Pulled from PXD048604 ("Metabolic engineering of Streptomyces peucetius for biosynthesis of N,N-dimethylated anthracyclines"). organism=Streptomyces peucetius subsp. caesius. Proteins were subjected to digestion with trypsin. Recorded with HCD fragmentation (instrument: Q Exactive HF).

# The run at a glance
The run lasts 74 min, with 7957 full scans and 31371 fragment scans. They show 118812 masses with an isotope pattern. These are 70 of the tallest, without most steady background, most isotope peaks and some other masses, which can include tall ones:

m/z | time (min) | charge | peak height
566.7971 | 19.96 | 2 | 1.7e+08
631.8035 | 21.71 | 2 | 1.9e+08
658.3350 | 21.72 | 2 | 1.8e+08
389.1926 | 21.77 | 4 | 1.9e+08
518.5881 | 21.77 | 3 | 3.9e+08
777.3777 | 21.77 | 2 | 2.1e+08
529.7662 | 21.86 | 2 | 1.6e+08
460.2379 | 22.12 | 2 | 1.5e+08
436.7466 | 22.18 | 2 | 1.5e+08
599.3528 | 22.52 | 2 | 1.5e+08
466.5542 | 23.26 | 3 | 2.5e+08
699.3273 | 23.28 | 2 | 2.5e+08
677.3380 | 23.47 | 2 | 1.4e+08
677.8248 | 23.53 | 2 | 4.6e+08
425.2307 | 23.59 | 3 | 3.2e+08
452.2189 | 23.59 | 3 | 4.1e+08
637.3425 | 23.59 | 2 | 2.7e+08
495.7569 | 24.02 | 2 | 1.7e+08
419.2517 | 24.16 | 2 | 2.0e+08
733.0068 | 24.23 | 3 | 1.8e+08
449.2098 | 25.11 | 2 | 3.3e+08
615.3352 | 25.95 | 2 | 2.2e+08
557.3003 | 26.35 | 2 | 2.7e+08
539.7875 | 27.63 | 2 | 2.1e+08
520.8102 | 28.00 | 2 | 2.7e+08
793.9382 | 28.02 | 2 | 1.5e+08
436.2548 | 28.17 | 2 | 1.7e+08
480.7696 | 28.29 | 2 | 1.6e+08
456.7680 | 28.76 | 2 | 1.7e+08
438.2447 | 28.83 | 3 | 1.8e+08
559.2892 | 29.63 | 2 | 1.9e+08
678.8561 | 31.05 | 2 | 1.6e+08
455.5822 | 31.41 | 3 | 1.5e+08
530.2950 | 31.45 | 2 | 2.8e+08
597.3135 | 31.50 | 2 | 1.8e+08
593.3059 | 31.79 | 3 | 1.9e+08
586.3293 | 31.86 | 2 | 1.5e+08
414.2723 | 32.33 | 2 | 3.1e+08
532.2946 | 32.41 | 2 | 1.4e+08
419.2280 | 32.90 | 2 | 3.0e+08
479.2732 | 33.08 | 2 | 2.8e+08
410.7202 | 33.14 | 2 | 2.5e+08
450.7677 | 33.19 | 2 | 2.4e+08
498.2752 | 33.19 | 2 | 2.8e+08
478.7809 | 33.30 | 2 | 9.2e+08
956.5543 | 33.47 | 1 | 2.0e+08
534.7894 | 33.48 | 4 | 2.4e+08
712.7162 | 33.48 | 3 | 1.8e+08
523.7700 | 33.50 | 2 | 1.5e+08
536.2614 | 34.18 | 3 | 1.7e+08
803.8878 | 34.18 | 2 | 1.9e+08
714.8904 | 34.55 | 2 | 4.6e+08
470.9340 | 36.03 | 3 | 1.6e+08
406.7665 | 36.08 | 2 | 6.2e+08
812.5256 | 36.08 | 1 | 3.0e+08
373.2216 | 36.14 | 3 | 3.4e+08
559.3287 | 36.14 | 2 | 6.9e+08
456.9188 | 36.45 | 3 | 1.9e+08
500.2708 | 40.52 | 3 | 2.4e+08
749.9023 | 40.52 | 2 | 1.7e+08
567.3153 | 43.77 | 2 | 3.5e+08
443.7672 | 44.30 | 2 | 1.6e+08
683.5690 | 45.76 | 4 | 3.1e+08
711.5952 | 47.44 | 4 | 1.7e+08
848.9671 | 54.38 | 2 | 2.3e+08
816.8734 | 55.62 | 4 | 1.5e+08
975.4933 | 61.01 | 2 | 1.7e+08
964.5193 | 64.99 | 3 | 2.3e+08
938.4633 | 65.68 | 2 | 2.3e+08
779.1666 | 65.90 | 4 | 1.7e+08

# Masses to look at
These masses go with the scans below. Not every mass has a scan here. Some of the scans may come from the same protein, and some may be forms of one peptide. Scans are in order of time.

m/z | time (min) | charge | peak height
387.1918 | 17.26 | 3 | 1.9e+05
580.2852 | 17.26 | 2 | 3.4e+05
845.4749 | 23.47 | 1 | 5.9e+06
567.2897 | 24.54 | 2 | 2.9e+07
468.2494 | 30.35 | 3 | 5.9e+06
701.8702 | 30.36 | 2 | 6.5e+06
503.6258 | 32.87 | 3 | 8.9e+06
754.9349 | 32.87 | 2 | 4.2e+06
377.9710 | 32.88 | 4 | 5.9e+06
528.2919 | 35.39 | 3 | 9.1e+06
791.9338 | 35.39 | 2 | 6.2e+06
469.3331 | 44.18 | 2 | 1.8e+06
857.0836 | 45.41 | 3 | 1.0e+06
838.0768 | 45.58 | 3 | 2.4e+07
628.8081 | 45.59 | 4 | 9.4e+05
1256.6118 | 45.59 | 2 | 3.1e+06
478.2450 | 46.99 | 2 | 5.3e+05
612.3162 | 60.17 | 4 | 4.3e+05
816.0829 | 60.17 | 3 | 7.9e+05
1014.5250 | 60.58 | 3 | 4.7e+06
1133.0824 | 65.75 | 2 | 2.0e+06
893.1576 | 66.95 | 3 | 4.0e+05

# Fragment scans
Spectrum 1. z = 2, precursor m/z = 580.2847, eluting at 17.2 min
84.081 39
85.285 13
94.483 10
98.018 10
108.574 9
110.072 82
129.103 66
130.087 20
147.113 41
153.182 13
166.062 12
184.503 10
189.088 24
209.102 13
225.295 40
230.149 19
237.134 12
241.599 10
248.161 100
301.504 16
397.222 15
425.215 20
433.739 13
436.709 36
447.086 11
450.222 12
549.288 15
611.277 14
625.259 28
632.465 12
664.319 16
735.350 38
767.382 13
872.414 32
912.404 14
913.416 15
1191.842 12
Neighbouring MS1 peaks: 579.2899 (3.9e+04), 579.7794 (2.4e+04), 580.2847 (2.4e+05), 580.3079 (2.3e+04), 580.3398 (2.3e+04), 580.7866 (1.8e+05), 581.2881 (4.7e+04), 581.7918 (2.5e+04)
Potential peptides:
* TSVHADVSDTK [near certain]
Assigned peaks: Imm-K-NH3 = 84.081 | Imm-H = 110.072 | y1-H2O = 129.103 | y1-NH3 = 130.087 | y1 = 147.113 | b2 = 189.088 | int. HA = 209.102 | y2-H2O = 230.149 | int. VH = 237.134 | y2 = 248.161 | a4 = 397.222 | b4 = 425.215 | y8 2+ = 436.709 | y4 = 450.222 | y5 = 549.288 | b6 = 611.277 | y6 = 664.319 | y7 = 735.350 | y8 = 872.414 | b9 = 912.404 | b9 M+1 = 913.416

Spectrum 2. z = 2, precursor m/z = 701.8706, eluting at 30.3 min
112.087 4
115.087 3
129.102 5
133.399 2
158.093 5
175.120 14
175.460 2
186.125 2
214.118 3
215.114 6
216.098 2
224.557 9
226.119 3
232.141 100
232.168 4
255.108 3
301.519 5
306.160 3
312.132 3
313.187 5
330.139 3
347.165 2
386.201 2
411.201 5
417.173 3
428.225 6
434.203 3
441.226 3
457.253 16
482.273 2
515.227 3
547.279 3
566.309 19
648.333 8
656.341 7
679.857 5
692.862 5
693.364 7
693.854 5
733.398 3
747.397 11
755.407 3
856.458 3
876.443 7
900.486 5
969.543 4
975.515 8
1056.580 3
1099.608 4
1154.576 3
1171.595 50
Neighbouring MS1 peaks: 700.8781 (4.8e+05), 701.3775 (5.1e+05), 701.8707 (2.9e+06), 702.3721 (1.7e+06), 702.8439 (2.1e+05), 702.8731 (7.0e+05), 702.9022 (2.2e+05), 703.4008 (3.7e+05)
Potential peptides:
* VGDRVEVTLSDGR [near certain]
From: NAD(P)H-quinone dehydrogenase (OGH68_23020, A0ABY6IAM4)
Assigned peaks: Imm-R-NH3 = 112.087 | a2 = 129.102 | y1-NH3 = 158.093 | y1 = 175.120 | y2-NH3 = 215.114 | y2 = 232.141 | y3-NH3 = 330.139 | y3 = 347.165 | b4-NH3 = 411.201 | y4-NH3 = 417.173 | b4 = 428.225 | y4 = 434.203 | y5 = 547.279 | y10 2+ = 566.309 | y6 = 648.333 | b6 = 656.341 | prec-H2O 2+ = 692.862 | prec-NH3 2+ = 693.364 | y7 = 747.397 | b7 = 755.407 | b8 = 856.458 | y8 = 876.443 | b9 = 969.543 | y9 = 975.515 | b10 = 1056.580 | b11-NH3 = 1154.576 | b11 = 1171.595

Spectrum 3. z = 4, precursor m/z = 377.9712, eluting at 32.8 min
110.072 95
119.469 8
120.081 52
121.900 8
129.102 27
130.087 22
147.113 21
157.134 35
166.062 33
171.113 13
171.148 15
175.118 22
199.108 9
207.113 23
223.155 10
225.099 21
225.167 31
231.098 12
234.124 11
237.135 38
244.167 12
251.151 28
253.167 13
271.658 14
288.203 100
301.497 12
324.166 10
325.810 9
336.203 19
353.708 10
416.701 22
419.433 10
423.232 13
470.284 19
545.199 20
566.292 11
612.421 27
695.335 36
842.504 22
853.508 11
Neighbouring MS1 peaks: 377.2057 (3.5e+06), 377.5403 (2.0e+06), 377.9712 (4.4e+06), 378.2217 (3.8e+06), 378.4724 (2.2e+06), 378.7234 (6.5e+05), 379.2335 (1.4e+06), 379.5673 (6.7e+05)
Potential peptides:
* VVHSFPTEIRPVK [near certain]
Assigned peaks: Imm-H = 110.072 | Imm-F = 120.081 | y1-H2O = 129.102 | y1-NH3 = 130.087 | y1 = 147.113 | a2 = 171.148 | int. VHS = 324.166 | b3 = 336.203 | b4 = 423.232 | y8 2+ = 470.284 | y5 = 612.421 | y7 = 842.504

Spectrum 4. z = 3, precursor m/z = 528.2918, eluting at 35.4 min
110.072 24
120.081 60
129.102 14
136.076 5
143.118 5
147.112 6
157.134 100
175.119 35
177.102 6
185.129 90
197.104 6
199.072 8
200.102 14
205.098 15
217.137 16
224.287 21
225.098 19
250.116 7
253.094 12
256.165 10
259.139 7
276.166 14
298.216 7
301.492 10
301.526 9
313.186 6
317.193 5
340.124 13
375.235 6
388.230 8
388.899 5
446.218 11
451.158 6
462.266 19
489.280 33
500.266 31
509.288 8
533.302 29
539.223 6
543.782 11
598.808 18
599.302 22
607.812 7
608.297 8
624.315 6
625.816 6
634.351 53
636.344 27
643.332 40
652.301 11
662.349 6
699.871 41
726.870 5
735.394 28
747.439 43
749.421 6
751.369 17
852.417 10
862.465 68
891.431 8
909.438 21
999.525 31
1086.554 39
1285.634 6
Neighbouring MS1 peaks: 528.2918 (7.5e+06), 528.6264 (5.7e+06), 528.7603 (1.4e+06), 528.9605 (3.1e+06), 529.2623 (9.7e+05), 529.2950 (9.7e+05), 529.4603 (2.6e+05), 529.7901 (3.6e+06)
Potential peptides:
* LALAQSHDITASVTR [near certain]
From: NAD(P)H-quinone dehydrogenase (OGH68_23020, A0ABY6IAM4)
Assigned peaks: Imm-H = 110.072 | a2 = 157.134 | y1 = 175.119 | b2 = 185.129 | int. SH-CO = 197.104 | int. AQ = 200.102 | int. SH = 225.098 | int. HD = 253.094 | int. ALA = 256.165 | y2-NH3 = 259.139 | y2 = 276.166 | b3 = 298.216 | int. LAQ = 313.186 | int. SHD = 340.124 | y3 = 375.235 | y4 = 462.266 | y9 2+ = 500.266 | y5 = 533.302 | y10 2+ = 543.782 | y11-H2O 2+ = 598.808 | y11-NH3 2+ = 599.302 | y11 2+ = 607.812 | y6 = 634.351 | y12 2+ = 643.332 | y13 2+ = 699.871 | y14-NH3 2+ = 726.870 | y14 2+ = 735.394 | y7 = 747.439 | y8 = 862.465 | y9 = 999.525 | y10 = 1086.554 | y12 = 1285.634
Probable co-eluting peptide: FGTDFTAAAR, charge 2, m/z 528.76; its peaks: b2 = 205.098 | y3 = 317.193 | y4 = 388.230 | y5 = 489.280 | y6 = 636.344 | y7 = 751.369 | y8 = 852.417 | y9 = 909.438

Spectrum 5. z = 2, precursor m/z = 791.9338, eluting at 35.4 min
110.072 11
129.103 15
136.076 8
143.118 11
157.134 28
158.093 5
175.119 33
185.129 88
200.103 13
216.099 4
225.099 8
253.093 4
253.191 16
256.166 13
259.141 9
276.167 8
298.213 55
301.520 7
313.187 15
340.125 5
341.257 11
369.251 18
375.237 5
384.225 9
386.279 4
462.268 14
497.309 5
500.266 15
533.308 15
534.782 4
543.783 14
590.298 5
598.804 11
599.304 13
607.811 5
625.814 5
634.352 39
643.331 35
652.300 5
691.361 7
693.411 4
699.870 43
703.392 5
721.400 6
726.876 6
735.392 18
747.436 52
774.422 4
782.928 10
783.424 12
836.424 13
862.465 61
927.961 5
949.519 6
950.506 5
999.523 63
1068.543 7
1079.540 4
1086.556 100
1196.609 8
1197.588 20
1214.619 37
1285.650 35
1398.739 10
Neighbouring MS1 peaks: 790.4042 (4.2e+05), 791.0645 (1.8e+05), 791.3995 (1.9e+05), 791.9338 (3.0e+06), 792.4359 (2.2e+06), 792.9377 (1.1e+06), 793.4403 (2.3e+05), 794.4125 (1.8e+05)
The same neutral mass as scan 4, in a different charge state and at about the same time. The peaks in common include that scan's y9 2+, y10, y10 2+, y11 2+, y12, y12 2+, y13 2+ and y14 2+.
Potential peptides:
* LALAQSHDITASVTR [near certain]
From: NAD(P)H-quinone dehydrogenase (OGH68_23020, A0ABY6IAM4)
Assigned peaks: Imm-H = 110.072 | a2 = 157.134 | y1-NH3 = 158.093 | y1 = 175.119 | b2 = 185.129 | int. AQ = 200.103 | int. QS = 216.099 | int. SH = 225.099 | int. HD = 253.093 | int. ALA = 256.166 | y2-NH3 = 259.141 | y2 = 276.167 | b3 = 298.213 | int. LAQ = 313.187 | int. SHD = 340.125 | a4 = 341.257 | b4 = 369.251 | y3 = 375.237 | int. ALAQ = 384.225 | y4 = 462.268 | b5 = 497.309 | y9 2+ = 500.266 | y5 = 533.308 | y10-H2O 2+ = 534.782 | y10 2+ = 543.783 | y11-H2O 2+ = 598.804 | y11-NH3 2+ = 599.304 | y11 2+ = 607.811 | y6 = 634.352 | y12 2+ = 643.331 | y13-NH3 2+ = 691.361 | y13 2+ = 699.870 | b7-H2O = 703.392 | b7 = 721.400 | y14-NH3 2+ = 726.876 | y14 2+ = 735.392 | y7 = 747.436 | prec-H2O 2+ = 782.928 | prec-NH3 2+ = 783.424 | b8 = 836.424 | y8 = 862.465 | b9 = 949.519 | y9 = 999.523 | y10-H2O = 1068.543 | y10 = 1086.556 | y11-H2O = 1196.609 | y11-NH3 = 1197.588 | y11 = 1214.619 | y12 = 1285.650 | y13 = 1398.739

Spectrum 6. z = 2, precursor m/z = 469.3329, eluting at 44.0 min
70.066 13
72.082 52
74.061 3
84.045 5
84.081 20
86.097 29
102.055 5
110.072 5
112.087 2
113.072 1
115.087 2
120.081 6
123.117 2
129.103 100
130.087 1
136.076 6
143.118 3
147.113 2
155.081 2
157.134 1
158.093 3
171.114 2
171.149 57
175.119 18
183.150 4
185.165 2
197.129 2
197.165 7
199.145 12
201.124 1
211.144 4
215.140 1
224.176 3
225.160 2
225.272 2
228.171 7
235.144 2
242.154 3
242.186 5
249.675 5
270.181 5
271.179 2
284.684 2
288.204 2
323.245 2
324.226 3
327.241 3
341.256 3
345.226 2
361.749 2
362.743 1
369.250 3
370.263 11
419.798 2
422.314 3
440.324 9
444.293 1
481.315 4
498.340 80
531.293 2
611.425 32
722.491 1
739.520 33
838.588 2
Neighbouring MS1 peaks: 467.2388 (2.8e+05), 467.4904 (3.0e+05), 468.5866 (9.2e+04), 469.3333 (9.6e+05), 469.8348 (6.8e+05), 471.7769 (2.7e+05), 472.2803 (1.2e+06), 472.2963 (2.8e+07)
Potential peptides:
* VVKLPLLR [near certain]
From: NAD(P)H-quinone dehydrogenase (OGH68_23020, A0ABY6IAM4)
Assigned peaks: Imm-P = 70.066 | Imm-V = 72.082 | Imm-K-NH3 = 84.081 | Imm-L/I = 86.097 | Imm-R-NH3 = 112.087 | y1-NH3 = 158.093 | a2 = 171.149 | y1 = 175.119 | int. LP-CO = 183.150 | b2 = 199.145 | int. LP = 211.144 | int. VK = 228.171 | int. KL = 242.186 | y4 2+ = 249.675 | y2-NH3 = 271.179 | y2 = 288.204 | b3 = 327.241 | int. VKL = 341.256 | y6-NH3 2+ = 361.749 | y6 2+ = 370.263 | y7 2+ = 419.798 | b4-H2O = 422.314 | b4 = 440.324 | y4-NH3 = 481.315 | y4 = 498.340 | y5 = 611.425 | y6-NH3 = 722.491 | y6 = 739.520 | y7 = 838.588

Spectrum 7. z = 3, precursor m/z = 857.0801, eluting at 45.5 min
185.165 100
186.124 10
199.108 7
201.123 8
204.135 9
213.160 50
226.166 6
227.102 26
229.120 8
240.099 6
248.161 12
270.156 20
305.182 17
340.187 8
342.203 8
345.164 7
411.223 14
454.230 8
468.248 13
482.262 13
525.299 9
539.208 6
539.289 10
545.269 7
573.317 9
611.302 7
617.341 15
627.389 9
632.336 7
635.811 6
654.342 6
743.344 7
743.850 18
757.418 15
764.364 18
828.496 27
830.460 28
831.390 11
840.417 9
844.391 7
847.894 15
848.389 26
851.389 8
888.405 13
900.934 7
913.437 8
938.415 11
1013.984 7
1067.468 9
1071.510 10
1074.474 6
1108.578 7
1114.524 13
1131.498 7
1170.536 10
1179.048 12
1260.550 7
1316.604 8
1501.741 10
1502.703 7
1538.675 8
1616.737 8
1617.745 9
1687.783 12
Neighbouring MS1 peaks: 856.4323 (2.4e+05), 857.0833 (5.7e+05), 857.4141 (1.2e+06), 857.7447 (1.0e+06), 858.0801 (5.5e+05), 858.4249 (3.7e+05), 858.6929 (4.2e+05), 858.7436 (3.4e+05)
Potential peptides:
* IVESGGPELADK(cam)LENEGYEAYTK [long shot]
* IVESGGPELADKLENEGYEAYTK(cam) [long shot]
The fragments leave the site open.
Assigned peaks under the best match: a2 = 185.165 | int. PE-CO = 199.108 | int. VE-CO = 201.123 | b2 = 213.160 | int. PE = 227.102 | int. VE = 229.120 | y2 = 248.161 | int. PEL = 340.187 | b3 = 342.203 | y3 = 411.223 | b5-H2O = 468.248 | y4 = 482.262 | y5 = 611.302 | y7 = 831.390 | y14 2+ = 844.391 | y15 2+ = 900.934 | y17 2+ = 1013.984 | b20-NH3 2+ = 1071.510 | y9 = 1074.474 | y20 2+ = 1114.524 | y21-NH3 2+ = 1170.536 | y21 2+ = 1179.048 | y11 = 1316.604 | y13 = 1616.737 | y13 M+1 = 1617.745 | y14 = 1687.783

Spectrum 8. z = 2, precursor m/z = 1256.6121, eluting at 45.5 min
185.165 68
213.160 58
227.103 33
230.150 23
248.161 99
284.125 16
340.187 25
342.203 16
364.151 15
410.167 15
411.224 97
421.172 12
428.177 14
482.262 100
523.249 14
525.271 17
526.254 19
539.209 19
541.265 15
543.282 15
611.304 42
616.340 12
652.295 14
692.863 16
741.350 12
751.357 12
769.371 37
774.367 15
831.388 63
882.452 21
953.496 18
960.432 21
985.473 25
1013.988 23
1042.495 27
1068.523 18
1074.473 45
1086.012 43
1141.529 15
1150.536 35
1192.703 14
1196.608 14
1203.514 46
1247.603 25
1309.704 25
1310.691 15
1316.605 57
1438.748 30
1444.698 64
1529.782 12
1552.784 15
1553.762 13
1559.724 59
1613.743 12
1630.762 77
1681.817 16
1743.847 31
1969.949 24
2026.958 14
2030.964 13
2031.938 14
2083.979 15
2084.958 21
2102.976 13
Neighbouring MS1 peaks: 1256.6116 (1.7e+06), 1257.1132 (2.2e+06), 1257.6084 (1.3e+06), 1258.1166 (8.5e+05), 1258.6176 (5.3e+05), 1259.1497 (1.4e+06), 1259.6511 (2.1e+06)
Potential peptides:
* IVESGGPELADKLENEGYEAYTK [near certain]
Assigned peaks: a2 = 185.165 | b2 = 213.160 | int. PE = 227.103 | y2-H2O = 230.150 | y2 = 248.161 | int. GPE = 284.125 | int. PEL = 340.187 | b3 = 342.203 | int. YEA = 364.151 | y3 = 411.224 | int. GYEA = 421.172 | y4 = 482.262 | b6-H2O = 525.271 | int. PELAD = 526.254 | b6 = 543.282 | y5 = 611.304 | b8-H2O = 751.357 | b8 = 769.371 | y6 = 774.367 | y7 = 831.388 | b9 = 882.452 | b10 = 953.496 | y8 = 960.432 | y17 2+ = 985.473 | y18 2+ = 1013.988 | y19 2+ = 1042.495 | b11 = 1068.523 | y9 = 1074.473 | y20 2+ = 1086.012 | y21-H2O 2+ = 1141.529 | y21 2+ = 1150.536 | b12 = 1196.608 | y10 = 1203.514 | prec-H2O 2+ = 1247.603 | b13 = 1309.704 | y11 = 1316.605 | b14 = 1438.748 | y12 = 1444.698 | b15 = 1552.784 | y13 = 1559.724 | y14-NH3 = 1613.743 | y14 = 1630.762 | b16 = 1681.817 | y15 = 1743.847 | y17 = 1969.949 | y18 = 2026.958 | b19 = 2030.964 | y19 = 2083.979 | b20-NH3 = 2084.958

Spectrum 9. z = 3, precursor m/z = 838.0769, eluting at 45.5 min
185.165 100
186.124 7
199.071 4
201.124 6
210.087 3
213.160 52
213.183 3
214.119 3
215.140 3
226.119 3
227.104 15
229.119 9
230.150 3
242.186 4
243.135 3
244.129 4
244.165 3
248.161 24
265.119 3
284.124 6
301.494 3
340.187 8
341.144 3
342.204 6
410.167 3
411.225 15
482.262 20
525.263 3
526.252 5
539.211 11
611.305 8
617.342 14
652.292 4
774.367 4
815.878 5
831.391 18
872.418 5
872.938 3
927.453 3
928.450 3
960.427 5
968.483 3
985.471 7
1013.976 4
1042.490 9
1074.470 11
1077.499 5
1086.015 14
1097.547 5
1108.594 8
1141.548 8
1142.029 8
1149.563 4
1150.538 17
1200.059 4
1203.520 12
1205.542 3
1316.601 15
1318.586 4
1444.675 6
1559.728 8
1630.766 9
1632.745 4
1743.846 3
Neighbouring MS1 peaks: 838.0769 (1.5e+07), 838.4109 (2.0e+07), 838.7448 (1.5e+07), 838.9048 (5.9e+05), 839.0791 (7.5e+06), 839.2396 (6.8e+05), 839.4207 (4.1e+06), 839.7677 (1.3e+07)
The same neutral mass as scan 8, in a different charge state and at about the same time. Recurring here: scan 8's y13, y14, y15, y17 2+, y18 2+, y19 2+, y20 2+ and y21 2+.
Potential peptides:
* IVESGGPELADKLENEGYEAYTK [near certain]
Assigned peaks: a2 = 185.165 | int. VE-CO = 201.124 | b2 = 213.160 | int. EL-CO = 215.140 | int. PE = 227.104 | int. VE = 229.119 | y2-H2O = 230.150 | int. KL = 242.186 | int. EL = 243.135 | int. DK = 244.129 | y2 = 248.161 | int. YT = 265.119 | int. GPE = 284.124 | int. PEL = 340.187 | int. GGPE = 341.144 | b3 = 342.204 | y3 = 411.225 | y4 = 482.262 | b6-H2O = 525.263 | int. PELAD = 526.252 | y5 = 611.305 | y6 = 774.367 | y14 2+ = 815.878 | y7 = 831.391 | y15 2+ = 872.418 | y16-NH3 2+ = 928.450 | y8 = 960.427 | y17 2+ = 985.471 | y18 2+ = 1013.976 | y19 2+ = 1042.490 | y9 = 1074.470 | y20-NH3 2+ = 1077.499 | y20 2+ = 1086.015 | y21-H2O 2+ = 1141.548 | y21-NH3 2+ = 1142.029 | y21 2+ = 1150.538 | y22 2+ = 1200.059 | y10 = 1203.520 | y11 = 1316.601 | y12 = 1444.675 | y13 = 1559.728 | y14 = 1630.766 | y15 = 1743.846

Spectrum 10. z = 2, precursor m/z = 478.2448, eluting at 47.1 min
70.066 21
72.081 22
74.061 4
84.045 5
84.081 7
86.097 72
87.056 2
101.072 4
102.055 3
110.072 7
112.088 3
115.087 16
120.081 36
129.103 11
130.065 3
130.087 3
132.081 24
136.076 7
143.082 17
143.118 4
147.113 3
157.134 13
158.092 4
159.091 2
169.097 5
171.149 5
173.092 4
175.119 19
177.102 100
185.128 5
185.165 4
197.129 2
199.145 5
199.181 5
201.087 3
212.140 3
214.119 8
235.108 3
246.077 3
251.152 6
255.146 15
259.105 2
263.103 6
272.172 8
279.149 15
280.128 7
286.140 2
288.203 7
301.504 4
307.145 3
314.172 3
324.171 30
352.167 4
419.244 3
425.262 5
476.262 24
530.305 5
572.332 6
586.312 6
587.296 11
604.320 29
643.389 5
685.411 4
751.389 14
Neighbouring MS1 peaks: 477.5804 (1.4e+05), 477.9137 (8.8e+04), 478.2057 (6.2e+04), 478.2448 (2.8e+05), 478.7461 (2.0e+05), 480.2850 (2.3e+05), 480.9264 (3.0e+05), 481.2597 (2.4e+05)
Potential peptides: unassigned

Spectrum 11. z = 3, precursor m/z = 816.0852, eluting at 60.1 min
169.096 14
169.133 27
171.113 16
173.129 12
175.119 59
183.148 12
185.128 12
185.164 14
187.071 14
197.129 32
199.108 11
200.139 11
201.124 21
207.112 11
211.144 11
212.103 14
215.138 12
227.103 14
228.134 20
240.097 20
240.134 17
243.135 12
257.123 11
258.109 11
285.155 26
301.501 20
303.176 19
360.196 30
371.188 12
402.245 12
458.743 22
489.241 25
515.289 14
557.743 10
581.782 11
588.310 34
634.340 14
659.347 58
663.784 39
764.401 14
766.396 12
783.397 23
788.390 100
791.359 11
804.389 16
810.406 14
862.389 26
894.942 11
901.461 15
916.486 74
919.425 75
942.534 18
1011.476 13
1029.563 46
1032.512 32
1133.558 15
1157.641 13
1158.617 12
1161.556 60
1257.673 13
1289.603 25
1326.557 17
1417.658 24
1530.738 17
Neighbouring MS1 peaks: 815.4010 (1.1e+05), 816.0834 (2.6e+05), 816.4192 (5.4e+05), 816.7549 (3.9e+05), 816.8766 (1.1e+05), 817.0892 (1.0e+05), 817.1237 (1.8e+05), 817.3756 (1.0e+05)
Potential peptides:
* YANRDLADLEQQLKEAVEGGAR [near certain]
Assigned peaks: int. AV = 171.113 | y1 = 175.119 | int. LA = 185.128 | int. AD = 187.071 | a2 = 207.112 | int. LE-CO = 215.138 | int. EQ-H2O = 240.097 | int. LE = 243.135 | int. QQ = 257.123 | int. EQ = 258.109 | y3 = 303.176 | y4 = 360.196 | y9 2+ = 458.743 | y5 = 489.241 | y10 2+ = 515.289 | y6 = 588.310 | y12-H2O 2+ = 634.340 | y7 = 659.347 | y14 2+ = 764.401 | y8 = 788.390 | b7 = 804.389 | prec-NH3 3+ = 810.406 | y9 = 916.486 | b8 = 919.425 | y10 = 1029.563 | b9 = 1032.512 | y21-NH3 2+ = 1133.558 | y11 = 1157.641 | b10 = 1161.556 | b11 = 1289.603 | b12 = 1417.658 | b13 = 1530.738

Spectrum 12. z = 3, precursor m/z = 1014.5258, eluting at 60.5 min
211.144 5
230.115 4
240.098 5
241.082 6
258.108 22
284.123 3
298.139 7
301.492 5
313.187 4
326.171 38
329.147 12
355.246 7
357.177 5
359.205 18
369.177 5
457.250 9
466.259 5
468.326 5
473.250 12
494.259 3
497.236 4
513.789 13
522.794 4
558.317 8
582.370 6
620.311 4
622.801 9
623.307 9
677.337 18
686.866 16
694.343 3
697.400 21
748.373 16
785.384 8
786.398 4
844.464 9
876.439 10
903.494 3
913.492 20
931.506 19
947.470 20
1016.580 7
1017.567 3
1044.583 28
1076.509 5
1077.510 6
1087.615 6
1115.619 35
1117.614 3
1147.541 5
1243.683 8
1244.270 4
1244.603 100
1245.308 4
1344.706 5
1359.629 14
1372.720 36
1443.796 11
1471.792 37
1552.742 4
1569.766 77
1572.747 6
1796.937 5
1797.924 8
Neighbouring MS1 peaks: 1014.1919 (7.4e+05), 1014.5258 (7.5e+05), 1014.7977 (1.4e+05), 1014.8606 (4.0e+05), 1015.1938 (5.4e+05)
Potential peptides:
* RVVLNDFSLAQEVPLDPAEAQAGFNPSR as its M+1 isotope [near certain]
Assigned peaks: int. PL = 211.144 | int. QE-CO = 230.115 | int. QE-H2O = 240.098 | int. QE = 258.108 | int. DPA = 284.123 | int. PAE = 298.139 | int. LAQ = 313.187 | int. EVP = 326.171 | int. AQE = 329.147 | b3 = 355.246 | int. QEV = 357.177 | y3 = 359.205 | int. PAEA = 369.177 | b8-H2O 2+ = 457.250 | b8 2+ = 466.259 | b4 = 468.326 | y4 = 473.250 | int. PLDPA = 494.259 | int. PAEAQ = 497.236 | b9-H2O 2+ = 513.789 | b9 2+ = 522.794 | b10 2+ = 558.317 | b5 = 582.370 | y5 = 620.311 | y12 2+ = 622.801 | int. PLDPAE = 623.307 | y6 = 677.337 | b12 2+ = 686.866 | b6 = 697.400 | y7 = 748.373 | y15 2+ = 785.384 | b7 = 844.464 | y8 = 876.439 | b8-H2O = 913.492 | b8 = 931.506 | y9 = 947.470 | b9 = 1044.583 | y10 = 1076.509 | y10 M+1 = 1077.510 | b10 = 1115.619 | y11 = 1147.541 | b11 = 1243.683 | y12 = 1244.603 | y13 = 1359.629 | b12 = 1372.720 | a13 = 1443.796 | b13 = 1471.792 | y15-NH3 = 1552.742 | y15 = 1569.766 | b16 = 1796.937

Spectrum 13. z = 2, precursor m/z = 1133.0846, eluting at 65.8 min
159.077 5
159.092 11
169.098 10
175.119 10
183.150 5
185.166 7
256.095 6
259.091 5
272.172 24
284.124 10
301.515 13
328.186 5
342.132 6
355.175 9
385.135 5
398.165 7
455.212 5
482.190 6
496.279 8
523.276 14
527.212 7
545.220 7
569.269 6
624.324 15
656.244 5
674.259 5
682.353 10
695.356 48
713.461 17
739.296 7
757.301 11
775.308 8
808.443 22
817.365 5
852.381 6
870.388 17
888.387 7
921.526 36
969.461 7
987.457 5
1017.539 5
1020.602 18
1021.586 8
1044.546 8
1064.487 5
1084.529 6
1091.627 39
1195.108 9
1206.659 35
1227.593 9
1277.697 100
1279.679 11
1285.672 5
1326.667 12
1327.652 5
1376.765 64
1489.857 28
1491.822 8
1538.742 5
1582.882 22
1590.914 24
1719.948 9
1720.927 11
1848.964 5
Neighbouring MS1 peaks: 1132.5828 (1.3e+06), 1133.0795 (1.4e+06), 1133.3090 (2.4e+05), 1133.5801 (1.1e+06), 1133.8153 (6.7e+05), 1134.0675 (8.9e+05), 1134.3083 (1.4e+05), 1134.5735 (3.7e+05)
Potential peptides:
* AADGTEETLVADAVLIATGGHPR as its M+1 isotope [near certain]
From: NAD(P)H-quinone dehydrogenase (OGH68_23020, A0ABY6IAM4)
Assigned peaks: int. GT = 159.077 | y1 = 175.119 | int. EE = 259.091 | y2 = 272.172 | b5-H2O = 398.165 | y5 = 523.276 | b6-H2O = 527.212 | b6 = 545.220 | y6 = 624.324 | b7-H2O = 656.244 | b7 = 674.259 | y7 = 695.356 | b8-H2O = 757.301 | b8 = 775.308 | y8 = 808.443 | b9-H2O = 870.388 | b9 = 888.387 | y9 = 921.526 | b10-H2O = 969.461 | b10 = 987.457 | y10 = 1020.602 | y11 = 1091.627 | y12 = 1206.659 | y13 = 1277.697 | y14 = 1376.765 | y15 = 1489.857 | y16 = 1590.914 | y17 = 1719.948 | y18 = 1848.964

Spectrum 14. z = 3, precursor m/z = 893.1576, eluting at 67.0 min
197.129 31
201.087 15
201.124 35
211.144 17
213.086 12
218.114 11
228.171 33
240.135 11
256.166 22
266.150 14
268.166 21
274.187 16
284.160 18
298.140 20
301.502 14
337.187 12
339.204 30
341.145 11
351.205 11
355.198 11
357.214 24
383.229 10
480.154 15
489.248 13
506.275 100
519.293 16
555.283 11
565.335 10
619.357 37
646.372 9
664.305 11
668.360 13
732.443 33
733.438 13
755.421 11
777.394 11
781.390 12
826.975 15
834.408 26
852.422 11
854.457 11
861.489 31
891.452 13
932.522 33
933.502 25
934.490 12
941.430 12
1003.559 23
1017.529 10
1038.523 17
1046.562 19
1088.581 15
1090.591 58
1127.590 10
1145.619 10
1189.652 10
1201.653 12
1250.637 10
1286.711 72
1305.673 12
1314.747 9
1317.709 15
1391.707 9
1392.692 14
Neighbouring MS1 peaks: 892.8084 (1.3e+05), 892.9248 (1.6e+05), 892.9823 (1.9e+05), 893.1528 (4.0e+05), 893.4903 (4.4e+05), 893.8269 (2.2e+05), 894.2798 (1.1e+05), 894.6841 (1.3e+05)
Potential peptides:
* SLVTSLATLN(deam)GLGYPVSAAELLPYAR [very likely]
Assigned peaks: b2 = 201.124 | int. PVS-H2O = 266.150 | int. PVS = 284.160 | int. PVSA = 355.198 | b4-H2O = 383.229 | y4-NH3 = 489.248 | y4 = 506.275 | int. PVSAAE = 555.283 | y5 = 619.357 | y6 = 732.443 | y7 = 861.489 | y8 = 932.522 | y9 = 1003.559 | y10 = 1090.591 | y11 = 1189.652 | y12 = 1286.711

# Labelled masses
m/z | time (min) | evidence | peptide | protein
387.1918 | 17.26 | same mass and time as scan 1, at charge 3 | TSVHADVSDTK | -
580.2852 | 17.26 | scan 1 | TSVHADVSDTK | -
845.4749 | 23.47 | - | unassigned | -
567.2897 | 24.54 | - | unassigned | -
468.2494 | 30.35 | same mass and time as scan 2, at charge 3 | VGDRVEVTLSDGR | NAD(P)H-quinone dehydrogenase (A0ABY6IAM4)
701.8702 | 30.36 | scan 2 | VGDRVEVTLSDGR | NAD(P)H-quinone dehydrogenase (A0ABY6IAM4)
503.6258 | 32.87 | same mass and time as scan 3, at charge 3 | VVHSFPTEIRPVK | -
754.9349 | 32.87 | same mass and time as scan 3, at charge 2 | VVHSFPTEIRPVK | -
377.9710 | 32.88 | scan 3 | VVHSFPTEIRPVK | -
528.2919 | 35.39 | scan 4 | LALAQSHDITASVTR | NAD(P)H-quinone dehydrogenase (A0ABY6IAM4)
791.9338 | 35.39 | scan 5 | LALAQSHDITASVTR | NAD(P)H-quinone dehydrogenase (A0ABY6IAM4)
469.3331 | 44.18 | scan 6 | VVKLPLLR | NAD(P)H-quinone dehydrogenase (A0ABY6IAM4)
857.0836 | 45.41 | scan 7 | IVESGGPELADK(cam)LENEGYEAYTK (only a guess) | -
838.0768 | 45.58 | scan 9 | IVESGGPELADKLENEGYEAYTK | -
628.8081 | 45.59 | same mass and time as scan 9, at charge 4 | IVESGGPELADKLENEGYEAYTK | -
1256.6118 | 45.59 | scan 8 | IVESGGPELADKLENEGYEAYTK | -
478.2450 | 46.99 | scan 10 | unassigned | -
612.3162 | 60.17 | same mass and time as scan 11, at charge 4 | YANRDLADLEQQLKEAVEGGAR | -
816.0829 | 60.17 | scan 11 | YANRDLADLEQQLKEAVEGGAR | -
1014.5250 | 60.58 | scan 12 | RVVLNDFSLAQEVPLDPAEAQAGFNPSR as its M+1 isotope | -
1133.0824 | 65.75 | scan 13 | AADGTEETLVADAVLIATGGHPR as its M+1 isotope | NAD(P)H-quinone dehydrogenase (A0ABY6IAM4)
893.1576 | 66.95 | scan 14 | SLVTSLATLN(deam)GLGYPVSAAELLPYAR | -

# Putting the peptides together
- Scans 2, 4, 5, 6 and 13: 4 peptides of NAD(P)H-quinone dehydrogenase (OGH68_23020, A0ABY6IAM4). These scans cover residues 99-113, 141-163, 258-270 and 387-394 of its 479 residues.